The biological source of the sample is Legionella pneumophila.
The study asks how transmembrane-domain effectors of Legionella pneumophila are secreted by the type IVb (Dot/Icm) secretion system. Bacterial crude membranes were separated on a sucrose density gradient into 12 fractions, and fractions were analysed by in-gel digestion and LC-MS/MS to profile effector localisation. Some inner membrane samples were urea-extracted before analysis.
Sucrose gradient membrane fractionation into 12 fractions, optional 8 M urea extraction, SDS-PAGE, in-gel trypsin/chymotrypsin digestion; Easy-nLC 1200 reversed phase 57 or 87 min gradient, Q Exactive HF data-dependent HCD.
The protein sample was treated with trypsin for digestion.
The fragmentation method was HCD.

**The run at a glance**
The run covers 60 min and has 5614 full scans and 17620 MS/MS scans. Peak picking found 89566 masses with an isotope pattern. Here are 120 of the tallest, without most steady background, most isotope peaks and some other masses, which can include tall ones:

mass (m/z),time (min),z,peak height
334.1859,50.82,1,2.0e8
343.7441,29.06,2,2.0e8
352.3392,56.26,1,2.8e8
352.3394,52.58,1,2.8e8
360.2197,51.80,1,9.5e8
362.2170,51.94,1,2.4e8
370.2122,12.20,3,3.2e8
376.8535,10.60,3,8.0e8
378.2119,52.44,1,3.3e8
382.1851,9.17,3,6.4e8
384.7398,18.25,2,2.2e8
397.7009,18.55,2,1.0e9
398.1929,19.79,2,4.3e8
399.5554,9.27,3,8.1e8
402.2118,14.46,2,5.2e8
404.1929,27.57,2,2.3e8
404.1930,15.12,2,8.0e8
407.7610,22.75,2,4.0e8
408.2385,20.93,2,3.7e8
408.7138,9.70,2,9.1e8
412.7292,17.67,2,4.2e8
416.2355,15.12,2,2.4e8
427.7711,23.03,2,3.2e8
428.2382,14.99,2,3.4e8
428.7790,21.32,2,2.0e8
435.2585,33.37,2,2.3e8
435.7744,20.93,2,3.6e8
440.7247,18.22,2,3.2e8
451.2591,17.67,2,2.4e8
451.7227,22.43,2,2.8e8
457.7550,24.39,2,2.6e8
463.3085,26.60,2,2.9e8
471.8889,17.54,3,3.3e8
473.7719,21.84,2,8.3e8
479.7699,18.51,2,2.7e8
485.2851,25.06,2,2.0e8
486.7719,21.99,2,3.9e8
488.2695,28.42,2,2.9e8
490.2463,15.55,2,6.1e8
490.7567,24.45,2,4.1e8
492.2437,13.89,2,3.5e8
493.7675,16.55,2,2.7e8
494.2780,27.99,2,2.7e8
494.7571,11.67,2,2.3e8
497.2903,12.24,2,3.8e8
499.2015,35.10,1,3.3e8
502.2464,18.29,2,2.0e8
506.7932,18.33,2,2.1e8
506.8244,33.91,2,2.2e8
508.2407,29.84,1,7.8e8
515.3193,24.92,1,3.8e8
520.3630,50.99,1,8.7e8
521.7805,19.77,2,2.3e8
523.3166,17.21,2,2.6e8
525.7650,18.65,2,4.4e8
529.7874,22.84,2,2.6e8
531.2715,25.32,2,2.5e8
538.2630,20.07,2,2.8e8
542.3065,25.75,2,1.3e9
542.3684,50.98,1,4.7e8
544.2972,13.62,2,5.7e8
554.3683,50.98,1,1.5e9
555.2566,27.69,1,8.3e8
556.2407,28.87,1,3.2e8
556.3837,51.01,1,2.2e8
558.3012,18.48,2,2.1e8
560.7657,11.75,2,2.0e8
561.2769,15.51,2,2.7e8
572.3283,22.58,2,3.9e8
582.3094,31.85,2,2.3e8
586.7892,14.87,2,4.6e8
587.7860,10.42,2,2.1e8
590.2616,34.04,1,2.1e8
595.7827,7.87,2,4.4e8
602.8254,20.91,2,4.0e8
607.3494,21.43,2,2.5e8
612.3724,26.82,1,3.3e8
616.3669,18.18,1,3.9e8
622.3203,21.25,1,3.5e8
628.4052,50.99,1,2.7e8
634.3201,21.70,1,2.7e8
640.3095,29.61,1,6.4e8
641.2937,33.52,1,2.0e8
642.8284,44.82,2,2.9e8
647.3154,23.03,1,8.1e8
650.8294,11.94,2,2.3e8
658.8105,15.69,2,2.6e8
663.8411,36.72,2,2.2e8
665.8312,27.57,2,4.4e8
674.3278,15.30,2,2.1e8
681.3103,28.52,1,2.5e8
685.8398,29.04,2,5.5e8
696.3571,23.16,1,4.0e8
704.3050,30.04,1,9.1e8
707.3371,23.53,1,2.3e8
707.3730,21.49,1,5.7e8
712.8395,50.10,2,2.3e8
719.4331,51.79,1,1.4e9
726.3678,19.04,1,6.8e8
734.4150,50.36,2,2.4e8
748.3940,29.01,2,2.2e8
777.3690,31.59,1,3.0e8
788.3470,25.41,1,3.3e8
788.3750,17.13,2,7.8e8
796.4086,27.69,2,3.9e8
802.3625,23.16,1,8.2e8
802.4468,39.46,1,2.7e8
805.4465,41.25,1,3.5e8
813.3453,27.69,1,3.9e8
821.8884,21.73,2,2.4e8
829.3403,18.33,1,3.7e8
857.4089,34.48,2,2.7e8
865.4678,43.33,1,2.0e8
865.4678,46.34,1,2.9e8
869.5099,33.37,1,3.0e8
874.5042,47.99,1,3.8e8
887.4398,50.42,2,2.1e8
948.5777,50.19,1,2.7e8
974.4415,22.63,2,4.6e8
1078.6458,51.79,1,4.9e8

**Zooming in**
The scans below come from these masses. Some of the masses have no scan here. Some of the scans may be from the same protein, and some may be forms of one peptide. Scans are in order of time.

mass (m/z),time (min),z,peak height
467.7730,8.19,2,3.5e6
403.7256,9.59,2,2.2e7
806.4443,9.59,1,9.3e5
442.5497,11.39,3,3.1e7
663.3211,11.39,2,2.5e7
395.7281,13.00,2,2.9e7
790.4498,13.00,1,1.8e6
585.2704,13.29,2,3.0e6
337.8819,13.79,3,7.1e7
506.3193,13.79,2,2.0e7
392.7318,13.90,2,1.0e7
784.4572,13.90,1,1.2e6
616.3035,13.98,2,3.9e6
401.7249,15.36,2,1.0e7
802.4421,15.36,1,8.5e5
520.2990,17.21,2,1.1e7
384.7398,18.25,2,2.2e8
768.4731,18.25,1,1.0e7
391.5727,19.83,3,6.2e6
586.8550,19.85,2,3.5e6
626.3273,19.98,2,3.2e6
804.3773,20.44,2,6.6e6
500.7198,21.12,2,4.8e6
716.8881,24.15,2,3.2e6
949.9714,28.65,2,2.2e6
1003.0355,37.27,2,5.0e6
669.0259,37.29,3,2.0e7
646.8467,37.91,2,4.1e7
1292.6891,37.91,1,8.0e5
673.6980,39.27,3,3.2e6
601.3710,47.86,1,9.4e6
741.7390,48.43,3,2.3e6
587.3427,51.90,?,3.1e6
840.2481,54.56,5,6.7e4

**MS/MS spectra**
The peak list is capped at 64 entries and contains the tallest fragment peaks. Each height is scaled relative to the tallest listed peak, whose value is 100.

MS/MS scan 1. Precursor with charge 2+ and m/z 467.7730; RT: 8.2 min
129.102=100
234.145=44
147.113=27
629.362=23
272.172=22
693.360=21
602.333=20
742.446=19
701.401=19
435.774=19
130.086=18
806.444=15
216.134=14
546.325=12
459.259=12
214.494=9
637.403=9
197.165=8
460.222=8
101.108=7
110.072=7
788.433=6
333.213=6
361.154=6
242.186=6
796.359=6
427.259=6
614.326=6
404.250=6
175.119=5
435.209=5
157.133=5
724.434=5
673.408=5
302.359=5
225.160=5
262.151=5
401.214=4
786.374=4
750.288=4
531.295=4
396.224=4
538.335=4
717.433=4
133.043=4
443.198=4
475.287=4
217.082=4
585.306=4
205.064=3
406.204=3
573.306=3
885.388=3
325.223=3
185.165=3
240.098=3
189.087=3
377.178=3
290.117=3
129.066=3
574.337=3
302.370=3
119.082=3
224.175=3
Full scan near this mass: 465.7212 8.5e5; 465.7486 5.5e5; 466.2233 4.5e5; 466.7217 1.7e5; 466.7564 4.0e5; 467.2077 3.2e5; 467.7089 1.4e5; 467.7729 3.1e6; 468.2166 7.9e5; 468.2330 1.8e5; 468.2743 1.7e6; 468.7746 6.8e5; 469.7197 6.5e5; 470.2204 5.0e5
What each peak is:
y1 147.113
y2 234.145
y3 333.213
y4 404.250
y5 475.287
y6 546.325
y7 693.360
y8 806.444
b2 242.186
b5 531.295
b6 602.333
b7 701.401
b8 788.433
y1-H2O 129.102
y1-NH3 130.086
y2-H2O 216.134
y7-CH4SO 629.362
y8-CH4SO 742.446
b2-H2O 224.175
b2-NH3 225.160
b3-CH4SO 325.223
b6-CH4SO 538.335
b6-NH3 585.306
b7-CH4SO 637.403
b8-CH4SO 724.434
a1 101.108
a6 574.337
a7 673.408
p-CH4SO++ 435.774
p-NH3++ 459.259
int(M(+15.99)AA) 290.117
int(M(+15.99)AAA) 361.154
Putative peptide: KLM(+15.99)AAAVSK [99%]

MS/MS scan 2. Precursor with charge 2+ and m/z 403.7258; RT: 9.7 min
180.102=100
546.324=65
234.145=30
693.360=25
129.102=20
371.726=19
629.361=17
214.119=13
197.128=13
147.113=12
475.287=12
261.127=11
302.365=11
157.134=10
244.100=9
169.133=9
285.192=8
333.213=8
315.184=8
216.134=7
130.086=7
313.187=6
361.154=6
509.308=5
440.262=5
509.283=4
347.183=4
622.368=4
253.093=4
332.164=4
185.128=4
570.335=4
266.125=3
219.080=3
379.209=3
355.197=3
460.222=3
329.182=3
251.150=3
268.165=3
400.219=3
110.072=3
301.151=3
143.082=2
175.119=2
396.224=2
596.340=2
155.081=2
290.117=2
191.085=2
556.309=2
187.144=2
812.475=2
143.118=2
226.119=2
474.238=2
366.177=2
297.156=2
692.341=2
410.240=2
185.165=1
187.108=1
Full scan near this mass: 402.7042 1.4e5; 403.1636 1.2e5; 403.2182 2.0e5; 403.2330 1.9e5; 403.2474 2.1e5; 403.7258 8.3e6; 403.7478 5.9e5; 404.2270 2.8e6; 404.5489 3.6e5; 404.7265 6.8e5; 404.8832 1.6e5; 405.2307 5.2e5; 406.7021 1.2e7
Against scan 1, the neutral mass is about 128.09 Da lighter. Recurring here: scan 1's y1, y2, y3, y5, y6 and y7. Moved by the same mass: scan 1's b6 to 474.238 (b5 here).
What each peak is:
y1 147.113
y2 234.145
y3 333.213
y5 475.287
y6 546.324
y7 693.360
y7++ 347.183
b2 261.127
b3 332.164
b5 474.238
y1-H2O 129.102
y1-NH3 130.086
y2-H2O 216.134
y7-CH4SO 629.361
y7-CH4SO++ 315.184
b2-CH4SO 197.128
b3-CH4SO 268.165
b5-CH4SO 410.240
b6-CH4SO 509.308
b7-CH4SO 596.340
p-CH4SO++ 371.726
int(AAA) 214.119
int(M(+15.99)AA) 290.117
int(AAAV) 313.187
int(AAVS) 329.182
int(M(+15.99)AAA) 361.154
Putative peptide: LM(+15.99)AAAVSK [99%]

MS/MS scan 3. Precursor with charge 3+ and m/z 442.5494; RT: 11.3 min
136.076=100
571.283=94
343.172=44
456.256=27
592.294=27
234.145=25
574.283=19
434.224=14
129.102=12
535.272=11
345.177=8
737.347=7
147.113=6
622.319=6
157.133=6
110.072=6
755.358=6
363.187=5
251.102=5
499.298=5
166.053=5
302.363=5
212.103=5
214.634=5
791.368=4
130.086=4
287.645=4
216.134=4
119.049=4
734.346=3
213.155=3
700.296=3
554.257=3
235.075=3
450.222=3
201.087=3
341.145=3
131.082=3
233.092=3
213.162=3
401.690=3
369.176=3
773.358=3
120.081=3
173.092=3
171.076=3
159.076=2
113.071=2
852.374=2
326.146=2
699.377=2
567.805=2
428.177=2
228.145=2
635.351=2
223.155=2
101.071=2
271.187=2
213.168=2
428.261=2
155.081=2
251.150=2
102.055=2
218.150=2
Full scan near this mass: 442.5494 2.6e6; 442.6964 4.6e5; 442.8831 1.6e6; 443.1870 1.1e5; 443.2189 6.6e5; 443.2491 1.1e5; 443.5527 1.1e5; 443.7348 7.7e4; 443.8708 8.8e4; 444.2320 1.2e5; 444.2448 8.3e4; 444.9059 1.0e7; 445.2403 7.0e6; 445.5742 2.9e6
What each peak is:
y1 147.113
y2 234.145
y3 363.187
y4 434.224
y5 535.272
y6 592.294
y7 755.358
b2 228.145
b3 343.172
b4 456.256
b5 571.283
b6 734.346
b7 791.368
y1-H2O 129.102
y1-NH3 130.086
y2-H2O 216.134
y3-H2O 345.177
y3-H2O++ 173.092
y6-H2O 574.283
y6-H2O++ 287.645
y7-H2O 737.347
y7-H2O++ 369.176
y8-H2O 852.374
b3-NH3 326.146
b5-NH3 554.257
b7-H2O 773.358
a4 428.261
int(GT-CO) 131.082
int(GT) 159.076
int(AE) 201.087
immonium E 102.055
immonium Y 136.076
Putative peptide: RADIDYGTAESK [99%]

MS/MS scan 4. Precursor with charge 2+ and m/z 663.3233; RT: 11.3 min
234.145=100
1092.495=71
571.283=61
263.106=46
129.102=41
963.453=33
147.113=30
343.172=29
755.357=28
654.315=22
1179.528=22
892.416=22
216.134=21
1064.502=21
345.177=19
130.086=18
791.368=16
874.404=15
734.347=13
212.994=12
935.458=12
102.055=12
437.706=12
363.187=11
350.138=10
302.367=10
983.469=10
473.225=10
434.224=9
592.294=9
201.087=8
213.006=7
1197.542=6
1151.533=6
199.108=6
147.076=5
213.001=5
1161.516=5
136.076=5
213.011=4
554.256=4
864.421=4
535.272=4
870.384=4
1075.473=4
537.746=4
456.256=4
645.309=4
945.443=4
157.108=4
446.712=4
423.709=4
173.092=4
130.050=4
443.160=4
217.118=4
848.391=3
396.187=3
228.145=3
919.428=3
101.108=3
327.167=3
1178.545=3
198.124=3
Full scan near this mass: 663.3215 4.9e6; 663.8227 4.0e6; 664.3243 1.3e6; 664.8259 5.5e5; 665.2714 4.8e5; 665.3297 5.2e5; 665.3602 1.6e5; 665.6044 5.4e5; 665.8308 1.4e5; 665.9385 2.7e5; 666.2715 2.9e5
The same neutral mass as scan 3, in a different charge state and at about the same time. The peaks in common include that scan's b7, y1, y2, y3, y4, y5, y6 and y7.
What each peak is:
y1 147.113
y2 234.145
y3 363.187
y4 434.224
y5 535.272
y6 592.294
y7 755.357
y8 870.384
y9 983.469
b2 228.145
b3 343.172
b4 456.256
b5 571.283
b6 734.347
b7 791.368
b7++ 396.187
b8 892.416
b8++ 446.712
b9 963.453
b10 1092.495
b11 1179.528
y1-H2O 129.102
y1-NH3 130.086
y2-H2O 216.134
y2-NH3 217.118
y3-H2O 345.177
b5-NH3 554.256
b8-H2O 874.404
b8-H2O++ 437.706
b9-H2O 945.443
b9-H2O++ 473.225
b10-NH3 1075.473
b10-H2O++ 537.746
b11-H2O 1161.516
a8 864.421
a9 935.458
a10 1064.502
a11 1151.533
p-H2O++ 654.315
int(TA) 173.092
int(AE) 201.087
immonium K 101.108
immonium E 102.055
immonium Y 136.076
Putative peptide: RADIDYGTAESK [99%]

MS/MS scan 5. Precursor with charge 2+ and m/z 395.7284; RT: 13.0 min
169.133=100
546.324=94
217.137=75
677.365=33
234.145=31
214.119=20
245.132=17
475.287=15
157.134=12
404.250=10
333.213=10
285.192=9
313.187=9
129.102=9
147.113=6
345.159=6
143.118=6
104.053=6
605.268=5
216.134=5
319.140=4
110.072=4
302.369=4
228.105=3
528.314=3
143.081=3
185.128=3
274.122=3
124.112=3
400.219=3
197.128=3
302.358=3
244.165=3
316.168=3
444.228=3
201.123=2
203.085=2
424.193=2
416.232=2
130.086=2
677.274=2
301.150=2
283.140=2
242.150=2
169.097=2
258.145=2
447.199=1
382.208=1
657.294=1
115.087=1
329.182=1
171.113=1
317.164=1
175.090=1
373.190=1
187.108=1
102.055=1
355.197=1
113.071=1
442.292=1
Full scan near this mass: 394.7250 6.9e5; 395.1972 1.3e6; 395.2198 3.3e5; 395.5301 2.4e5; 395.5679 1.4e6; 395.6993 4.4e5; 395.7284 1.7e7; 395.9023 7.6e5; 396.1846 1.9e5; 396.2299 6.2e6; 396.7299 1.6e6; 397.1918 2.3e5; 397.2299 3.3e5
Against scan 2, this peptide measures about 15.99 Da lighter. The peaks in common include scan 2's y1, y2, y3, y5 and y6. Shifted by that mass: that scan's b2 to 245.132, b3 to 316.168, y7 to 677.365.
What each peak is:
y1 147.113
y2 234.145
y3 333.213
y4 404.250
y5 475.287
y6 546.324
y7 677.365
b2 245.132
b3 316.168
y1-H2O 129.102
y1-NH3 130.086
y2-H2O 216.134
y6-H2O 528.314
a2 217.137
int(AA-CO) 115.087
int(AA) 143.081
int(AV-CO) 143.118
int(VS-H2O) 169.097
int(AV) 171.113
int(MA-CO) 175.090
int(VS) 187.108
int(MA) 203.085
int(AAA) 214.119
int(AAV) 242.150
int(AVS) 258.145
int(MAA) 274.122
int(AAAV) 313.187
int(AAVS) 329.182
int(MAAA) 345.159
immonium M 104.053
Putative peptide: LMAAAVSK [99%]

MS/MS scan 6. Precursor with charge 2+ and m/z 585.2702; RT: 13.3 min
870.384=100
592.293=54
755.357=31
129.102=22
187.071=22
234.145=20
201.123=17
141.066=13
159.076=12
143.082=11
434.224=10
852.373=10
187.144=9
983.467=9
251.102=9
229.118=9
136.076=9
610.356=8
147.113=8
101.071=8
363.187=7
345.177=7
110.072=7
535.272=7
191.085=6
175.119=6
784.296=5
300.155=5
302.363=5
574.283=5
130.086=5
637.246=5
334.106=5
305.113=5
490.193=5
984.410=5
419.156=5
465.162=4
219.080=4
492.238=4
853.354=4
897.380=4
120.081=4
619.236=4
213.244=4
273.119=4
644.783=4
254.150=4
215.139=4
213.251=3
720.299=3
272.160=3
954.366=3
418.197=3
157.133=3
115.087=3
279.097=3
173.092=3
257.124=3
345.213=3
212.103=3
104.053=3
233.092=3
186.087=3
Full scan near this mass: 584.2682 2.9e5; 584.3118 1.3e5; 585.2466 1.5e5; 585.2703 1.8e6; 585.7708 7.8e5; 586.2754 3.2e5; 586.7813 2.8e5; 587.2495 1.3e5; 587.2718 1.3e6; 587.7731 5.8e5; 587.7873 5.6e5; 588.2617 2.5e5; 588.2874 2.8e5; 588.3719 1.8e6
Relative to scan 3, this peptide measures about 156.10 Da lighter. Recurring here: that scan's y1, y2, y3, y4, y5, y6 and y7. Moved by the same mass: that scan's b3 to 187.071 (b2 here), b4 to 300.155 (b3 here).
What each peak is:
y1 147.113
y2 234.145
y3 363.187
y4 434.224
y5 535.272
y6 592.293
y7 755.357
y8 870.384
y9 983.467
y9++ 492.238
b2 187.071
b3 300.155
y1-H2O 129.102
y1-NH3 130.086
y3-H2O 345.177
y6-H2O 574.283
y8-H2O 852.373
y8-NH3 853.354
a2 159.076
a3 272.160
int(TA) 173.092
int(DI-CO) 201.123
int(DI) 229.118
int(DY-CO) 251.102
int(DY) 279.097
immonium Y 136.076
Putative peptide: ADIDYGTAESK [99%]

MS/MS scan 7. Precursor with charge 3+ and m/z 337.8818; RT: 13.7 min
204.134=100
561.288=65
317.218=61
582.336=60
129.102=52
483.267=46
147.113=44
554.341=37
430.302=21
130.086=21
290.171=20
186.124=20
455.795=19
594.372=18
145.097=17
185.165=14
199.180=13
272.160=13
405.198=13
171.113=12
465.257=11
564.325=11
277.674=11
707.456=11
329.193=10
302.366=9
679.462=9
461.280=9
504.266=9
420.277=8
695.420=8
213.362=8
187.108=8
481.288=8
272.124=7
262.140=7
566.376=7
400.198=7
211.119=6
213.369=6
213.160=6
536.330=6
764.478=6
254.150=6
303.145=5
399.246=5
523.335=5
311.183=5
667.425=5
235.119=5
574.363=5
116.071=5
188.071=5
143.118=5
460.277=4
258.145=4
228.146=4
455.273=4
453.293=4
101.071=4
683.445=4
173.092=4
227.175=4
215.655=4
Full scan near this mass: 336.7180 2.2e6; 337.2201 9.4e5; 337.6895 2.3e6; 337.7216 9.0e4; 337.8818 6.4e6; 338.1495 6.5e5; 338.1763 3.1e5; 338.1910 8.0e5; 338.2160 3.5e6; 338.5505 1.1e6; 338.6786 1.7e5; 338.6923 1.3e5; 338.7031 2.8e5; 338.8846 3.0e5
What each peak is:
y1 147.113
y2 204.134
y3 317.218
y4 430.302
y4++ 215.655
y7 683.445
y8++ 420.277
y9++ 455.795
b2 173.092
b3 329.193
b5 483.267
b6 582.336
b7 695.420
y1-H2O 129.102
y1-NH3 130.086
y2-H2O 186.124
y2-NH3 187.108
b3-H2O 311.183
b5-H2O 465.257
b6-H2O 564.325
a2 145.097
a5 455.273
a6 554.341
a7 667.425
int(IG-CO) 143.118
int(IG) 171.113
int(VI-CO) 185.165
int(II-CO) 199.180
int(VI) 213.160
int(II) 227.175
int(AR) 228.146
int(PGV) 254.150
Putative peptide: TARPGVIIGK [99%]

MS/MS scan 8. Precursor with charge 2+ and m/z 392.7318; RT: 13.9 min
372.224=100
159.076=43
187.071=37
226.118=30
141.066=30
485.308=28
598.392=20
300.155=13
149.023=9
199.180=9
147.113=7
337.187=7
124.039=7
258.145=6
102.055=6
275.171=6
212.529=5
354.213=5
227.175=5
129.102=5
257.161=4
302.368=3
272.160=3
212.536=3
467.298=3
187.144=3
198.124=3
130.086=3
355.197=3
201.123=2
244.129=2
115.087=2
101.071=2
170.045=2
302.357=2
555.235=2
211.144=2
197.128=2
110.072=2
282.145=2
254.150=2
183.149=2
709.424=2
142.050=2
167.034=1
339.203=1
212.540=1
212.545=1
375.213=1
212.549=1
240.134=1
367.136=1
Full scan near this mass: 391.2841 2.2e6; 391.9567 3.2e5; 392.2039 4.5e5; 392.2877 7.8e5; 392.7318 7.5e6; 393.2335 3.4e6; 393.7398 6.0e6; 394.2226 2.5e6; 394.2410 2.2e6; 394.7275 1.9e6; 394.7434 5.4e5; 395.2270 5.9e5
What each peak is:
y1 147.113
y2 275.171
y3 372.224
y4 485.308
y5 598.392
b2 187.071
b3 300.155
y1-H2O 129.102
y1-NH3 130.086
y2-H2O 257.161
y2-NH3 258.145
y3-H2O 354.213
y3-NH3 355.197
y4-H2O 467.298
y6-H2O 709.424
b3-H2O 282.145
a2 159.076
a3 272.160
int(LP-CO) 183.149
int(PQ-CO) 198.124
int(IL-CO) 199.180
int(LP) 211.144
int(PQ) 226.118
int(IL) 227.175
int(LPQ) 339.203
immonium Q 101.071
immonium E 102.055
Putative peptide: GEILPQK [99%]

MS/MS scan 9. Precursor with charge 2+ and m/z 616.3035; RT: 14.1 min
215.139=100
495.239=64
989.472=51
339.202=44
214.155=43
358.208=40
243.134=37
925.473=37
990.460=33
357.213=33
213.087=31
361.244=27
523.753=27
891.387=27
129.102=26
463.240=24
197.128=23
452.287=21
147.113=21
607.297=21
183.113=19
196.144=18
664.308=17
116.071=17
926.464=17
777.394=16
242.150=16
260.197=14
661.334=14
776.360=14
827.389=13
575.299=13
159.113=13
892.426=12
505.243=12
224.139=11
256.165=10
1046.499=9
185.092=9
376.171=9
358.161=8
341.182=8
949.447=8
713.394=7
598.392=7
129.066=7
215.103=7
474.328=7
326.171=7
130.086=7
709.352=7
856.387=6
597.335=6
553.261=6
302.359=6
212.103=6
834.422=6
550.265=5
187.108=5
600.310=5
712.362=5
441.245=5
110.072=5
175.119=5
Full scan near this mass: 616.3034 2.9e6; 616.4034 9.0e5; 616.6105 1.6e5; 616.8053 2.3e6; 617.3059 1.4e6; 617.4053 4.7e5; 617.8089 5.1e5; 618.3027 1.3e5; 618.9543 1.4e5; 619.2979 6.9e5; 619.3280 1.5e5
What each peak is:
y1 147.113
y3 358.208
y4 505.243
y6 661.334
y7 776.360
y8 891.387
y9 990.460
b2 242.150
y1-H2O 129.102
y1-NH3 130.086
y3-NH3 341.182
y4-CH4SO 441.245
y6-CH4SO 597.335
y7-CH4SO 712.362
y8-CH4SO 827.389
y9-CH4SO 926.464
b2-H2O 224.139
b5-H2O 553.261
b7-H2O 709.352
b8-H2O 856.387
a2 214.155
p-H2O++ 607.297
Putative peptide: QIVDDGVM(+15.99)PNK [99%]

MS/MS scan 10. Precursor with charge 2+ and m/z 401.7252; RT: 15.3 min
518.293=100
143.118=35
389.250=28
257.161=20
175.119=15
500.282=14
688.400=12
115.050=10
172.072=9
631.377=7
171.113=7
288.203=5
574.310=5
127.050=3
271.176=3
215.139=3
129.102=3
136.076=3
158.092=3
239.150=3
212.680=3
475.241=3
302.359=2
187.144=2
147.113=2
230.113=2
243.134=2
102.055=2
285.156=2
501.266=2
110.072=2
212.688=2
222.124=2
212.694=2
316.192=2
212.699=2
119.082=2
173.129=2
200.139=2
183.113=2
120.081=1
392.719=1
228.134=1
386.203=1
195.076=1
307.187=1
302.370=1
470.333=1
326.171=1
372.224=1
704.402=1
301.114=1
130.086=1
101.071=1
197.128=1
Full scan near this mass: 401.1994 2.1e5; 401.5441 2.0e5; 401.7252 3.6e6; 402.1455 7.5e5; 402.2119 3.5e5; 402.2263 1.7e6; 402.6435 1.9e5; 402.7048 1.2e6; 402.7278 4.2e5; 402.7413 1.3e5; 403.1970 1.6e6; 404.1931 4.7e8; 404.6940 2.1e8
What each peak is:
y1 175.119
y2 288.203
y3 389.250
y4 518.293
y5 631.377
y5++ 316.192
y6 688.400
b2 115.050
b3 172.072
b4 285.156
y1-NH3 158.092
y2-NH3 271.176
y3-NH3 372.224
y4-H2O 500.282
y4-NH3 501.266
y5-H2O++ 307.187
a4 257.161
p-H2O++ 392.719
int(GI-CO) 143.118
int(GI) 171.113
int(TL-CO) 187.144
int(TL-H2O) 197.128
int(TL) 215.139
int(GGI) 228.134
int(IE) 243.134
immonium E 102.055
Putative peptide: GGGIETLR [99%]

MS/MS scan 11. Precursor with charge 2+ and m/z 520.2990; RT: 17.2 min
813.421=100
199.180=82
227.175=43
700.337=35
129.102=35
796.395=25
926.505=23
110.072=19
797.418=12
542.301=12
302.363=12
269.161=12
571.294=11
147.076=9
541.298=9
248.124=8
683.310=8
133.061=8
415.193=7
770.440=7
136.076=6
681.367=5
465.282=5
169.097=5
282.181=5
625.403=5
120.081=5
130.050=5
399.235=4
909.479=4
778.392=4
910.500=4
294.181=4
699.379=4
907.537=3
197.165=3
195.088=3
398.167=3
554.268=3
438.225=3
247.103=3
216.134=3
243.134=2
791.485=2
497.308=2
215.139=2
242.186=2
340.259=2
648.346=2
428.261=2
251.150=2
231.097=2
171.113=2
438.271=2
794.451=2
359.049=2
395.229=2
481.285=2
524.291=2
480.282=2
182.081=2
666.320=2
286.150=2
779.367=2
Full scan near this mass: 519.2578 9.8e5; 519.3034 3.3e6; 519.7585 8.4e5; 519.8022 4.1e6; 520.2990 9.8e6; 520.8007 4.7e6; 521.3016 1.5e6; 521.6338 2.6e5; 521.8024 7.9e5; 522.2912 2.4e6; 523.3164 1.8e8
What each peak is:
y1 133.061
y2 247.103
y4 415.193
y5 571.294
y5++ 286.150
y6 700.337
y7 813.421
y8 926.505
b2 227.175
b3 340.259
b5 625.403
b8 907.537
y4-NH3 398.167
y5-NH3 554.268
y6-NH3 683.310
y7-NH3 796.395
y8-NH3 909.479
a2 199.180
int(PA) 169.097
int(IE-CO) 215.139
int(IE) 243.134
int(IER) 399.235
Putative peptide: ILIERPANN [99%]

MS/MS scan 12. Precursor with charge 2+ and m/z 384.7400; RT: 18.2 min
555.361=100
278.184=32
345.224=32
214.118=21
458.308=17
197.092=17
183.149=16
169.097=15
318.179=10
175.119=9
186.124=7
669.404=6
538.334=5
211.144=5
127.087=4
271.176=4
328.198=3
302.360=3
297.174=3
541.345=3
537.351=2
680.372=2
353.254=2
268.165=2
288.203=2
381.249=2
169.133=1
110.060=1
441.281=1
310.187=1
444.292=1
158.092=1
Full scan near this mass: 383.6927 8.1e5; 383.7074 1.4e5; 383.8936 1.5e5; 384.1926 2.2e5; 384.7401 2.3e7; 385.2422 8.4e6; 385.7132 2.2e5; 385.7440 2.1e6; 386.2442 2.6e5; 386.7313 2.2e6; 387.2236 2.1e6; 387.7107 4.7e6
What each peak is:
y1 175.119
y2 288.203
y3 345.224
y4 458.308
y5 555.361
y5++ 278.184
y6 669.404
b2 214.118
y1-NH3 158.092
y2-NH3 271.176
y3-NH3 328.198
y4-NH3 441.281
y5-NH3 538.334
b2-NH3 197.092
a2 186.124
int(PI-CO) 183.149
int(PI) 211.144
int(PIG) 268.165
int(PIGI) 381.249
Putative peptide: VNPIGIR [99%]

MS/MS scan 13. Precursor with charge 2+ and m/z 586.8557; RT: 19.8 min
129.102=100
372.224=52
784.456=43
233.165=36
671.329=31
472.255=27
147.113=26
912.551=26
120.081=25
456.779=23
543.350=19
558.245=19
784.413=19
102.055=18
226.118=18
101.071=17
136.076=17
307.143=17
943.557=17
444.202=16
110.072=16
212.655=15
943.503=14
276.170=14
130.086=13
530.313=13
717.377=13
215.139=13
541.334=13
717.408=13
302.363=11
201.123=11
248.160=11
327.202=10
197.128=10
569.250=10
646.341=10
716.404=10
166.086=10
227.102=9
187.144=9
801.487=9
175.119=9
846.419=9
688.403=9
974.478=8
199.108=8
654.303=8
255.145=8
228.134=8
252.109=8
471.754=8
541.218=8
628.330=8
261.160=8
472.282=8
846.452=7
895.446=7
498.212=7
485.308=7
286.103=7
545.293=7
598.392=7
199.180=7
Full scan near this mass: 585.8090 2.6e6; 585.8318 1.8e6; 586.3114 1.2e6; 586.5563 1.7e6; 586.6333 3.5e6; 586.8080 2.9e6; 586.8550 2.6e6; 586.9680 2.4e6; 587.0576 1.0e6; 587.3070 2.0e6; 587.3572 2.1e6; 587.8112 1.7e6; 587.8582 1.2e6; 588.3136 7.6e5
Compared with scan 8, the neutral mass is about 388.25 Da heavier. The peaks in common include scan 8's y1, y3, y4 and y5. Moved by the same mass: that scan's b3 to 688.403 (b6 here).
What each peak is:
y1 147.113
y3 372.224
y4 485.308
y5 598.392
y7 784.456
y8 912.551
y8++ 456.779
y9++ 530.313
b2 261.160
b6 688.403
b7 801.487
y1-H2O 129.102
y1-NH3 130.086
a2 233.165
immonium Q 101.071
immonium E 102.055
immonium F 120.081
Putative peptide: IFKGEILPQK [99%]

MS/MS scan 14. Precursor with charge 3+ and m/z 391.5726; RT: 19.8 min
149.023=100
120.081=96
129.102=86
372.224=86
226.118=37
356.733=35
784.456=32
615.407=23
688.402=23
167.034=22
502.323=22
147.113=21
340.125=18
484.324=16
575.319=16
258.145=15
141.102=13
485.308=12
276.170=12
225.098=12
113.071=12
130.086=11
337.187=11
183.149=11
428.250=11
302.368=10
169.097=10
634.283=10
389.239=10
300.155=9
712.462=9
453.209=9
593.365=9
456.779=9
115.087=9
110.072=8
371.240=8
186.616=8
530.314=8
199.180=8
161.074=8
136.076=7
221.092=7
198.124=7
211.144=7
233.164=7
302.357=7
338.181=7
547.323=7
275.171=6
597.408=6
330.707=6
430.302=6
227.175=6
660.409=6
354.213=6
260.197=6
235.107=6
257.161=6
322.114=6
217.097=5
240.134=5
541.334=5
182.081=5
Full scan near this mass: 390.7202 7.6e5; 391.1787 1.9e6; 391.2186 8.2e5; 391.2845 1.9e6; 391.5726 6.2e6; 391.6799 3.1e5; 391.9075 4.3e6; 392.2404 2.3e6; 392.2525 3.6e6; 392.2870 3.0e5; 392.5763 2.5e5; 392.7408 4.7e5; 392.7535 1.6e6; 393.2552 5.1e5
Same neutral mass as scan 13, in a different charge state and at about the same time. The peaks in common include scan 13's b6, y1, y3, y4, y7, y8++ and y9++.
What each peak is:
y1 147.113
y2 275.171
y3 372.224
y3++ 186.616
y4 485.308
y7 784.456
y8++ 456.779
y9++ 530.314
b5 575.319
b6 688.402
y1-H2O 129.102
y1-NH3 130.086
y2-H2O 257.161
y2-NH3 258.145
y3-H2O 354.213
b3-H2O 371.240
a2 233.164
a5 547.323
a6 660.409
int(GEI) 300.155
int(KGEI) 428.250
immonium F 120.081
Putative peptide: IFKGEILPQK [99%]

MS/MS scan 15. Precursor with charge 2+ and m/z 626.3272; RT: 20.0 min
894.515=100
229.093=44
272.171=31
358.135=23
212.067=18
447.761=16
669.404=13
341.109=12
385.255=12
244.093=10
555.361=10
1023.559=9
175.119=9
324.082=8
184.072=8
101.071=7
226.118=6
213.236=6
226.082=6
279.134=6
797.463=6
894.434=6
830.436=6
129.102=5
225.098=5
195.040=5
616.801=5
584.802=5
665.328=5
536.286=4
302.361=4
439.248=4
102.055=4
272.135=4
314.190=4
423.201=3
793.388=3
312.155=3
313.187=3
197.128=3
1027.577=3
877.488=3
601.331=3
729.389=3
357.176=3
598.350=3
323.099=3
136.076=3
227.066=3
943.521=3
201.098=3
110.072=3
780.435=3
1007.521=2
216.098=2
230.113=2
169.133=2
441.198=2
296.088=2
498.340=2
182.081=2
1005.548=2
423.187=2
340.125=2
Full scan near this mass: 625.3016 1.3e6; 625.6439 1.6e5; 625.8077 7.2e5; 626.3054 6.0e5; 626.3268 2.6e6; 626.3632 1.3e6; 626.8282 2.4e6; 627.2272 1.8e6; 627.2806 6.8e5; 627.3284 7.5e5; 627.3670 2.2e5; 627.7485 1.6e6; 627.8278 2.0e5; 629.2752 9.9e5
What each peak is:
y1 175.119
y2 272.171
y3 385.255
y4 498.340
y5 555.361
y6 669.404
y7 797.463
y8 894.515
y8++ 447.761
y9 1023.559
b2 229.093
b3 358.135
y7-NH3 780.435
y8-NH3 877.488
y8-NH3++ 439.248
y9-H2O 1005.548
b2-NH3 212.067
b3-H2O 340.125
b3-NH3 341.109
a2 201.098
int(NE-CO) 216.098
int(NE-H2O) 226.082
int(PQ) 226.118
int(NE) 244.093
immonium Q 101.071
immonium E 102.055
Putative peptide: NNEPQNGLLPR [99%]

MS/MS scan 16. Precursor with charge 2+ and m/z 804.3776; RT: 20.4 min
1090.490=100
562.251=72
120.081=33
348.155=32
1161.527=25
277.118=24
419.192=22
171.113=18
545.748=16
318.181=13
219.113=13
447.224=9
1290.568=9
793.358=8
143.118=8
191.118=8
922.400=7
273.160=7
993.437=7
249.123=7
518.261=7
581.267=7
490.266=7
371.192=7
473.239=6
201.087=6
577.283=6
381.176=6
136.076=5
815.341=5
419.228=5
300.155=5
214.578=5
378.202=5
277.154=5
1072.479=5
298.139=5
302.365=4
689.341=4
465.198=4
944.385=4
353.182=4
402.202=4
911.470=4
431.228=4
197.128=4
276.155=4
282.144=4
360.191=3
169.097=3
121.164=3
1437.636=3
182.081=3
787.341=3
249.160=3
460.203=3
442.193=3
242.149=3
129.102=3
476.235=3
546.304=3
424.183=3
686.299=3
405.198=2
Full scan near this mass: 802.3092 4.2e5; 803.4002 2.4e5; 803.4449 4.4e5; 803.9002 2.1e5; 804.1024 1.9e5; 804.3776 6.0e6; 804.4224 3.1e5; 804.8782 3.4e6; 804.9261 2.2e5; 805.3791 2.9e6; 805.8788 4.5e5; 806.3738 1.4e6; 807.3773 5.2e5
What each peak is:
y2 276.155
y3 405.198
y4 476.235
y5 577.283
y7 793.358
y8 922.400
y9 993.437
y10 1090.490
y10++ 545.748
y11 1161.527
y11++ 581.267
y12 1290.568
y13 1437.636
b2 171.113
b3 318.181
b4 447.224
b5 518.261
y1-H2O 129.102
y10-H2O 1072.479
a2 143.118
a4 419.228
a5 490.266
int(AP) 169.097
int(AF-CO) 191.118
int(EA) 201.087
int(AF) 219.113
int(FE-CO) 249.123
int(FE) 277.118
int(EAP) 298.139
int(AFE) 348.155
int(AFEA) 419.192
immonium F 120.081
Putative peptide: VAFEAPAESETAEEK [99%]

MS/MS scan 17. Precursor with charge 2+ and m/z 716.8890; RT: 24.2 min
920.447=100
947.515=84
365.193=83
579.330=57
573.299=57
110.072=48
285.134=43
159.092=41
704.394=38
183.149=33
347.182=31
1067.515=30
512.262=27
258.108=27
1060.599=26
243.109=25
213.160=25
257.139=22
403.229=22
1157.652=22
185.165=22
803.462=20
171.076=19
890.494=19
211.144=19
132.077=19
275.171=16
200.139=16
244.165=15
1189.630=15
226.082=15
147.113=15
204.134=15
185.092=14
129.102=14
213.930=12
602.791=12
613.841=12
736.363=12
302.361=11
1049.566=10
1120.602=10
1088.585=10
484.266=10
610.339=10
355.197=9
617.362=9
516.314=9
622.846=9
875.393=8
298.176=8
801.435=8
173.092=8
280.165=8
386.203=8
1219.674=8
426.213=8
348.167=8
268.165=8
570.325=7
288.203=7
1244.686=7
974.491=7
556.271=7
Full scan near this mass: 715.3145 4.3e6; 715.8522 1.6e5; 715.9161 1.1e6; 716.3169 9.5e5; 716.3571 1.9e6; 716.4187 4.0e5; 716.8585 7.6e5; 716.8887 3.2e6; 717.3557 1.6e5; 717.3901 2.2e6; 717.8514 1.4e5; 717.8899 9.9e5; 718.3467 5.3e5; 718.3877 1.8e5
What each peak is:
y1 147.113
y2 204.134
y3 275.171
y4 403.229
y5 516.314
y6 617.362
y7 704.394
y8 803.462
y9 890.494
y10 947.515
y11 1060.599
y12 1157.652
y12++ 579.330
y13 1244.686
y13++ 622.846
y1-H2O 129.102
y4-NH3 386.203
y12-H2O++ 570.325
y13-H2O++ 613.841
b2-H2O 171.076
b3-H2O 258.108
int(PLG) 268.165
int(SPL-H2O) 280.165
int(SPL) 298.176
int(SPLG) 355.197
Putative peptide: STSPLGSVSTIQAGK [99%]

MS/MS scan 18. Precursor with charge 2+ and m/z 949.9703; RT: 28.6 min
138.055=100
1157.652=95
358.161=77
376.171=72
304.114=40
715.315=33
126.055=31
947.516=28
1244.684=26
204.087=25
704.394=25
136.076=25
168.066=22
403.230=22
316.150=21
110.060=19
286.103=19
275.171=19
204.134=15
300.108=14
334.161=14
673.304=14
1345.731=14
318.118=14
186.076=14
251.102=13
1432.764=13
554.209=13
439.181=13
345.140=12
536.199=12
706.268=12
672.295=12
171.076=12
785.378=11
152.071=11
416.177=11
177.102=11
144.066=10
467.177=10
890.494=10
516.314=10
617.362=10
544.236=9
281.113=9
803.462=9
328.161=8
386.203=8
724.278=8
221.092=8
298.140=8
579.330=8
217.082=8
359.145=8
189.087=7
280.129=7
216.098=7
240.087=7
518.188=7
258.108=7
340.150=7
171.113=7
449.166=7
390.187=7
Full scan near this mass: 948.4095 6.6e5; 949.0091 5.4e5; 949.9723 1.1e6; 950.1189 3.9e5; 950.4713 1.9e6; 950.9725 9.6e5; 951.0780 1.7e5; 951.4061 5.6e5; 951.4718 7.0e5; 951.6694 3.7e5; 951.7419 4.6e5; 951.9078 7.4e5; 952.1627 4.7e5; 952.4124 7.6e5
Compared with scan 17, this peptide measures about 466.16 Da heavier. Recurring here: scan 17's y6, y7, y8, y9, y10, y12, y12++ and y13.
What each peak is:
y2 204.134
y3 275.171
y4 403.230
y5 516.314
y6 617.362
y7 704.394
y8 803.462
y9 890.494
y10 947.516
y12 1157.652
y12++ 579.330
y13 1244.684
y14 1345.731
y15 1432.764
b2 189.087
b3 304.114
b4 467.177
b5 554.209
y4-NH3 386.203
b2-H2O 171.076
b3-H2O 286.103
b4-H2O 449.166
b5-H2O 536.199
b7-H2O 724.278
a4 439.181
immonium Y 136.076
Putative peptide: STDYSTSPLGSVSTIQAGK [99%]

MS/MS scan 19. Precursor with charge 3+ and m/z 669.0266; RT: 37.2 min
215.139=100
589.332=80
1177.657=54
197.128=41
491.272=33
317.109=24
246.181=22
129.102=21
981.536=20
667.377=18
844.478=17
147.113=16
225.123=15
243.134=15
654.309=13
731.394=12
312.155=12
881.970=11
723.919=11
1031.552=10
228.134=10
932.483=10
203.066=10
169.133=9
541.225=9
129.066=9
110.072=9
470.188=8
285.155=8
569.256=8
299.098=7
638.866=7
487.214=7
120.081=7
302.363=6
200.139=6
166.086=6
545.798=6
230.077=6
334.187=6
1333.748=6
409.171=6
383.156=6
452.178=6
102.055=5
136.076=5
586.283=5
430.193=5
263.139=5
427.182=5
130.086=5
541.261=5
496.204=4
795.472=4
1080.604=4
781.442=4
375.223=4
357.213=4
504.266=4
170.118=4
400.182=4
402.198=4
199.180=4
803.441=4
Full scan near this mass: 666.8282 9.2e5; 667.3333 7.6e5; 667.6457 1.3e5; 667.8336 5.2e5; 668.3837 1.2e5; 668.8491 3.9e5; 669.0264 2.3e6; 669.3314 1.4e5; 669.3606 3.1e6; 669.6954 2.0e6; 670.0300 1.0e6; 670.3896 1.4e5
What each peak is:
y1 147.113
y2 246.181
y3 375.223
y4 504.266
y6 731.394
y7 844.478
y8 981.536
y8++ 491.272
y9 1080.604
y10 1177.657
y10++ 589.332
y11++ 638.866
y12 1333.748
y12++ 667.377
y13++ 723.919
y16++ 881.970
b2 243.134
y1-H2O 129.102
y1-NH3 130.086
y3-H2O 357.213
b2-H2O 225.123
b3-H2O 312.155
b4-H2O 427.182
b5-H2O 541.225
b6-H2O 654.309
a1 102.055
a2 215.139
int(VP-CO) 169.133
int(VP) 197.128
int(NL-CO) 200.139
int(SD) 203.066
int(NL) 228.134
int(DN) 230.077
int(NLG) 285.155
int(SDN-H2O) 299.098
int(SDN) 317.109
int(PVH) 334.187
int(DNLG) 400.182
int(ISDN) 430.193
immonium H 110.072
Putative peptide: EISDNLGVPVHLNIEEVK [99%]

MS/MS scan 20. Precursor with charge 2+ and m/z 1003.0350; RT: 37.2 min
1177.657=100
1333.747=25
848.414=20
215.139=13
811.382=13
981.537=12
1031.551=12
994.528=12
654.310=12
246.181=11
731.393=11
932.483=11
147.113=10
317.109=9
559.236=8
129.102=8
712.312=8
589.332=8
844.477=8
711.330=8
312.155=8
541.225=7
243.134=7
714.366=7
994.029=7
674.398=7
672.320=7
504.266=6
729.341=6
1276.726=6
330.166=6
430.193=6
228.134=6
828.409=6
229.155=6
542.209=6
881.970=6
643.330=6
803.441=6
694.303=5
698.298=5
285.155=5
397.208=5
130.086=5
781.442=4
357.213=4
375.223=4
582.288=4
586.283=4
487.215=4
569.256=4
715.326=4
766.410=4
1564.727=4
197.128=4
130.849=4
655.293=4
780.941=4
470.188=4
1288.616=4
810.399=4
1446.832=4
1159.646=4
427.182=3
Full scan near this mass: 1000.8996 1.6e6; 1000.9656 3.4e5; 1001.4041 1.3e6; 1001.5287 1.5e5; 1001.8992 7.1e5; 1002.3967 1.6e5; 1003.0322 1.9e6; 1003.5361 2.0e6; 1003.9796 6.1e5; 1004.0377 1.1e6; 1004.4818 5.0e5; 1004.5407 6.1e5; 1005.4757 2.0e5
Same neutral mass as scan 19, in a different charge state and at about the same time. The peaks in common include scan 19's y4, y6, y7, y8, y10, y10++, y12 and y16++.
What each peak is:
y1 147.113
y2 246.181
y3 375.223
y4 504.266
y6 731.393
y7 844.477
y8 981.537
y10 1177.657
y10++ 589.332
y11 1276.726
y12 1333.747
y13 1446.832
y14++ 780.941
y16++ 881.970
b2 243.134
b3 330.166
b5 559.236
b6 672.320
b7 729.341
b8 828.409
y1-H2O 129.102
y1-NH3 130.086
y2-NH3 229.155
y3-H2O 357.213
y6-NH3 714.366
y10-H2O 1159.646
b3-H2O 312.155
b4-H2O 427.182
b5-H2O 541.225
b5-NH3 542.209
b6-H2O 654.310
b6-NH3 655.293
b7-H2O 711.330
b7-NH3 712.312
b8-H2O 810.399
b8-NH3 811.382
a2 215.139
p-H2O++ 994.029
p-NH3++ 994.528
int(VP) 197.128
int(NL) 228.134
int(NLG) 285.155
int(SDN) 317.109
int(ISDN) 430.193
int(PVHLNI) 674.398
y14++ 13C 781.442
Putative peptide: EISDNLGVPVHLNIEEVK [99%]

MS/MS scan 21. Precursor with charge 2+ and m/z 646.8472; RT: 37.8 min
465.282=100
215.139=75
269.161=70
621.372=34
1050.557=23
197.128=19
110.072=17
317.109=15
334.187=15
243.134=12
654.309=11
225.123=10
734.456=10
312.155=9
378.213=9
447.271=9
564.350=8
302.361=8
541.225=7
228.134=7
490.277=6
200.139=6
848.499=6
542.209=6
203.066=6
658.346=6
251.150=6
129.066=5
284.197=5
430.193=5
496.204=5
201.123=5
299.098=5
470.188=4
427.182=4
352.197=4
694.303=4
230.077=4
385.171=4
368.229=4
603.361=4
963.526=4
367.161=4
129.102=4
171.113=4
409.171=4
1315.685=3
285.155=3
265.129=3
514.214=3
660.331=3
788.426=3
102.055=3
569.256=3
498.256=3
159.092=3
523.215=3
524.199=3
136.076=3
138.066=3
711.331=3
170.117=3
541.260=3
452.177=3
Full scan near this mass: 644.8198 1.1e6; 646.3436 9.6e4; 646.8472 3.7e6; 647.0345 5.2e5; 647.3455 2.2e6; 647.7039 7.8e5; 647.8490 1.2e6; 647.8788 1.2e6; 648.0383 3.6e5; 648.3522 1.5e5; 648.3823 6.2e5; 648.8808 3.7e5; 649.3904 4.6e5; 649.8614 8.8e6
Against scan 20, the neutral mass is about 712.38 Da lighter. The peaks in common include that scan's b2. Shifted by that mass: that scan's y8 to 269.161 (y2 here), y10 to 465.282 (y4 here), y11 to 564.350 (y5 here), y12 to 621.372 (y6 here), y13 to 734.456 (y7 here).
What each peak is:
y2 269.161
y3 368.229
y4 465.282
y5 564.350
y6 621.372
y7 734.456
y8 848.499
y9 963.526
y10 1050.557
b2 243.134
y2-H2O 251.150
y4-H2O 447.271
b2-H2O 225.123
b3-H2O 312.155
b4-H2O 427.182
b5-H2O 541.225
b5-NH3 542.209
b6-H2O 654.309
b7-H2O 711.331
a1 102.055
a2 215.139
int(LG) 171.113
int(VP) 197.128
int(NL-CO) 200.139
int(IS) 201.123
int(SD) 203.066
int(NL) 228.134
int(DN) 230.077
int(NLG) 285.155
int(SDN-H2O) 299.098
int(SDN) 317.109
int(PVH) 334.187
int(ISDN) 430.193
immonium H 110.072
Putative peptide: EISDNLGVPVHL [99%]

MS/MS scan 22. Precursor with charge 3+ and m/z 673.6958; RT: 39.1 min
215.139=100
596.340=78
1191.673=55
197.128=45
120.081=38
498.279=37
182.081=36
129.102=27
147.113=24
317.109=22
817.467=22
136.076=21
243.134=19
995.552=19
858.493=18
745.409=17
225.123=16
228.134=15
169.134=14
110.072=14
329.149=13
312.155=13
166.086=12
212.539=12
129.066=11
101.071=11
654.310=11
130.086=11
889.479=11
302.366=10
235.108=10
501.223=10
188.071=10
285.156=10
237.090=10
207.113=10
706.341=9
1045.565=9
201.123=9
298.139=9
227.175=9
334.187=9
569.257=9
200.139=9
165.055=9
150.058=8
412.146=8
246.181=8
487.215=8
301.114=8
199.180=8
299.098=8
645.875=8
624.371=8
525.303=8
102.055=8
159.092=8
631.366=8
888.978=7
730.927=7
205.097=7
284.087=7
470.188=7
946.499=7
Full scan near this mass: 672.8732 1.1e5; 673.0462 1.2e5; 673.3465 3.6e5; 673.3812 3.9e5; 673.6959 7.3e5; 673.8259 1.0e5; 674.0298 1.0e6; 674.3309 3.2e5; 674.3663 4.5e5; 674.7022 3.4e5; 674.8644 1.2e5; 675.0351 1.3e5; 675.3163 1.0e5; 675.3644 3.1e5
What each peak is:
y1 147.113
y2 246.181
y5 631.366
y6 745.409
y7 858.493
y8 995.552
y8++ 498.279
y10 1191.673
y10++ 596.340
y11++ 645.875
y13++ 730.927
y16++ 888.978
b2 243.134
y1-H2O 129.102
y1-NH3 130.086
b2-H2O 225.123
b3-H2O 312.155
b6-H2O 654.310
a1 102.055
a2 215.139
int(VP-CO) 169.134
int(VP) 197.128
int(NL-CO) 200.139
int(IS) 201.123
int(NL) 228.134
int(NLG) 285.156
int(SDN-H2O) 299.098
int(SDN) 317.109
int(PVH) 334.187
immonium H 110.072
y16++ 13C 889.479
Putative peptide: EISDNLGVPVHLNIEE(+14.02)VK [45%]; EISDNLGVPVHLNIE(+14.02)EVK [45%]
The doubt is over which residue is modified.

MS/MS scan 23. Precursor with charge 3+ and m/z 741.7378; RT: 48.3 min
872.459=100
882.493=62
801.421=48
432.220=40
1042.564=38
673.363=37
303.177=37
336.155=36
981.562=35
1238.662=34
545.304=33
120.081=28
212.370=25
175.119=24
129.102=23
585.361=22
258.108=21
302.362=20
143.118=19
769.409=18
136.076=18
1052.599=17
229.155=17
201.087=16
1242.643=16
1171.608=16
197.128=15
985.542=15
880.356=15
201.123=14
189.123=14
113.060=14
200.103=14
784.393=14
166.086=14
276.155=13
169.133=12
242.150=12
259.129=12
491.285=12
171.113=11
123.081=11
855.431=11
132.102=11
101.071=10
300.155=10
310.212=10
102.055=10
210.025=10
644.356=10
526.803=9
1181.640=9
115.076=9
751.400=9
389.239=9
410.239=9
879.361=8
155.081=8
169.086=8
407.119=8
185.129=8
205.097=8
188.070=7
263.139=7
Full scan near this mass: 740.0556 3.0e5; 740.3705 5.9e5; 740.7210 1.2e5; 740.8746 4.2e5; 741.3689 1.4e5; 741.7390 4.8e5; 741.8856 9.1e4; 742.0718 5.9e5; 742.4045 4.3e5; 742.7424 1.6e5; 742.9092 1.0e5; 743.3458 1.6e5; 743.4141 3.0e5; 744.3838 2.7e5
What each peak is:
y1 175.119
y2 303.177
y3 432.220
y4 545.304
y5 673.363
y6 801.421
y7 872.459
y8 985.542
y9 1042.564
y10 1171.608
y11 1242.643
b7 769.409
b8 882.493
b9 981.562
b9++ 491.285
b10 1052.599
b10++ 526.803
b11 1181.640
b12 1238.662
y6-NH3 784.393
y7-NH3 855.431
b7-H2O 751.400
int(VA-CO) 143.118
int(VA) 171.113
int(IA) 185.129
int(AQ) 200.103
int(AE) 201.087
int(QL) 242.150
int(EQ) 258.108
int(LDA) 300.155
immonium Q 101.071
immonium E 102.055
Putative peptide: KPE(+14.02)LDATLVAEGIAQQLEQR [70%]; KPELD(+14.02)ATLVAEGIAQQLEQR [10%]
The doubt is over which residue is modified.

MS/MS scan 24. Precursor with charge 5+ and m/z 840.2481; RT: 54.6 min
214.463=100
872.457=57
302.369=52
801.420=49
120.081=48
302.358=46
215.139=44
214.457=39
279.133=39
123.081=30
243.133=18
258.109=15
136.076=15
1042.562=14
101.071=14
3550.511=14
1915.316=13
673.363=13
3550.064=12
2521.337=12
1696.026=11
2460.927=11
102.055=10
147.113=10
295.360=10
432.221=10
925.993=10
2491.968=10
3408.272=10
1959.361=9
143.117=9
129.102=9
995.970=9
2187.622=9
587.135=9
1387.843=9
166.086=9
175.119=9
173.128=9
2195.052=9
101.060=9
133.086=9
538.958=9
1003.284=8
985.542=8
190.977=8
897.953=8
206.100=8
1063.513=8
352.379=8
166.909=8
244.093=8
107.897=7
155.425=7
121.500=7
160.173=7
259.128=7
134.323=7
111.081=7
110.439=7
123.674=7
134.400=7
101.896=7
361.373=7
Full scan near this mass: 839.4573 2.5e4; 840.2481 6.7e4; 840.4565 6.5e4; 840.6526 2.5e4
What each peak is:
y1 175.119
y3 432.221
y5 673.363
y6 801.420
y7 872.457
y8 985.542
y9 1042.562
b2 243.133
a1 102.055
a2 215.139
int(AEG) 258.109
immonium Q 101.071
Putative peptide: EISDN(+0.98)LGVPVHLNIEEVKKPELDATLVAEGIAQQLEQR selected as M+1 [30%]; EISDNLGVPVHLN(+0.98)IEEVKKPELDATLVAEGIAQQLEQR selected as M+1 [30%]

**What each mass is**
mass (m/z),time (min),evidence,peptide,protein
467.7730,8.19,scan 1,KLM(+15.99)AAAVSK,rpsC
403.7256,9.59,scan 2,LM(+15.99)AAAVSK,rpsC
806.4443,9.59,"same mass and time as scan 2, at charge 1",LM(+15.99)AAAVSK,rpsC
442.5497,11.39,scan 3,RADIDYGTAESK,rpsC
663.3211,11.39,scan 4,RADIDYGTAESK,rpsC
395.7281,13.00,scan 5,LMAAAVSK,rpsC
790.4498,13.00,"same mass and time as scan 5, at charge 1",LMAAAVSK,rpsC
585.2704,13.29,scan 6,ADIDYGTAESK,rpsC
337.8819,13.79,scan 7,TARPGVIIGK,rpsC
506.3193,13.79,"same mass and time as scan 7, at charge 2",TARPGVIIGK,rpsC
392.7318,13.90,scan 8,GEILPQK,rpsC
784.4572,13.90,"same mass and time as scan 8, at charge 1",GEILPQK,rpsC
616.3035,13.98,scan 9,QIVDDGVM(+15.99)PNK,Conjugal transfer protein TraB (A0AAN5PIB6)
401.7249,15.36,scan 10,GGGIETLR,rpsC
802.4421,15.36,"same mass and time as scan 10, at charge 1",GGGIETLR,rpsC
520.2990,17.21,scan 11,ILIERPANN,rpsC
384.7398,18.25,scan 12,VNPIGIR,rpsC
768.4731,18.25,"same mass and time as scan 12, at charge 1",VNPIGIR,rpsC
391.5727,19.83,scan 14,IFKGEILPQK,rpsC
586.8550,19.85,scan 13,IFKGEILPQK,rpsC
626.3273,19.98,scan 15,NNEPQNGLLPR,Conjugal transfer protein TraB (A0AAN5PIB6)
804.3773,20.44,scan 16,VAFEAPAESETAEEK,Conjugal transfer protein TraB (A0AAN5PIB6)
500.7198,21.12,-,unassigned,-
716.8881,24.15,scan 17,STSPLGSVSTIQAGK,Conjugal transfer protein TraB (A0AAN5PIB6)
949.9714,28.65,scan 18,STDYSTSPLGSVSTIQAGK,Conjugal transfer protein TraB (A0AAN5PIB6)
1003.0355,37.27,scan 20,EISDNLGVPVHLNIEEVK,rpsC
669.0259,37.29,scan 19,EISDNLGVPVHLNIEEVK,rpsC
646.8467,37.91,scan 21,EISDNLGVPVHL,rpsC
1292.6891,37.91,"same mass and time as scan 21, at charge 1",EISDNLGVPVHL,rpsC
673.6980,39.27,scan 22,EISDNLGVPVHLNIEE(+14.02)VK (site uncertain),rpsC
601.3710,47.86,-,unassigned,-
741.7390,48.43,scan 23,KPE(+14.02)LDATLVAEGIAQQLEQR (uncertain),"rpsC, if the peptide is right"
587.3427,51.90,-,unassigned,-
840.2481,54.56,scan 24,EISDN(+0.98)LGVPVHLNIEEVKKPELDATLVAEGIAQQLEQR selected as M+1 (only a guess),"rpsC, if the peptide is right"

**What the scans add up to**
- Scans 1, 2, 3, 4, 5, 6, 7, 8, 10, 11, 12, 13, 14, 19, 20, 21 and 22: 12 peptides of Small ribosomal subunit protein uS3 (rpsC, Q5ZYN7). These scans cover residues 5-11, 45-62, 69-78, 80-87, 89-106, 178-189 and 201-210 of its 218 residues. Scans 23 and 24 may belong here too.
- Scans 9, 15, 16, 17 and 18: 5 peptides of Conjugal transfer protein TraB (JBJ86_10230, A0AAN5PIB6). These scans cover residues 148-158, 228-238, 325-343 and 413-427 of its 439 residues.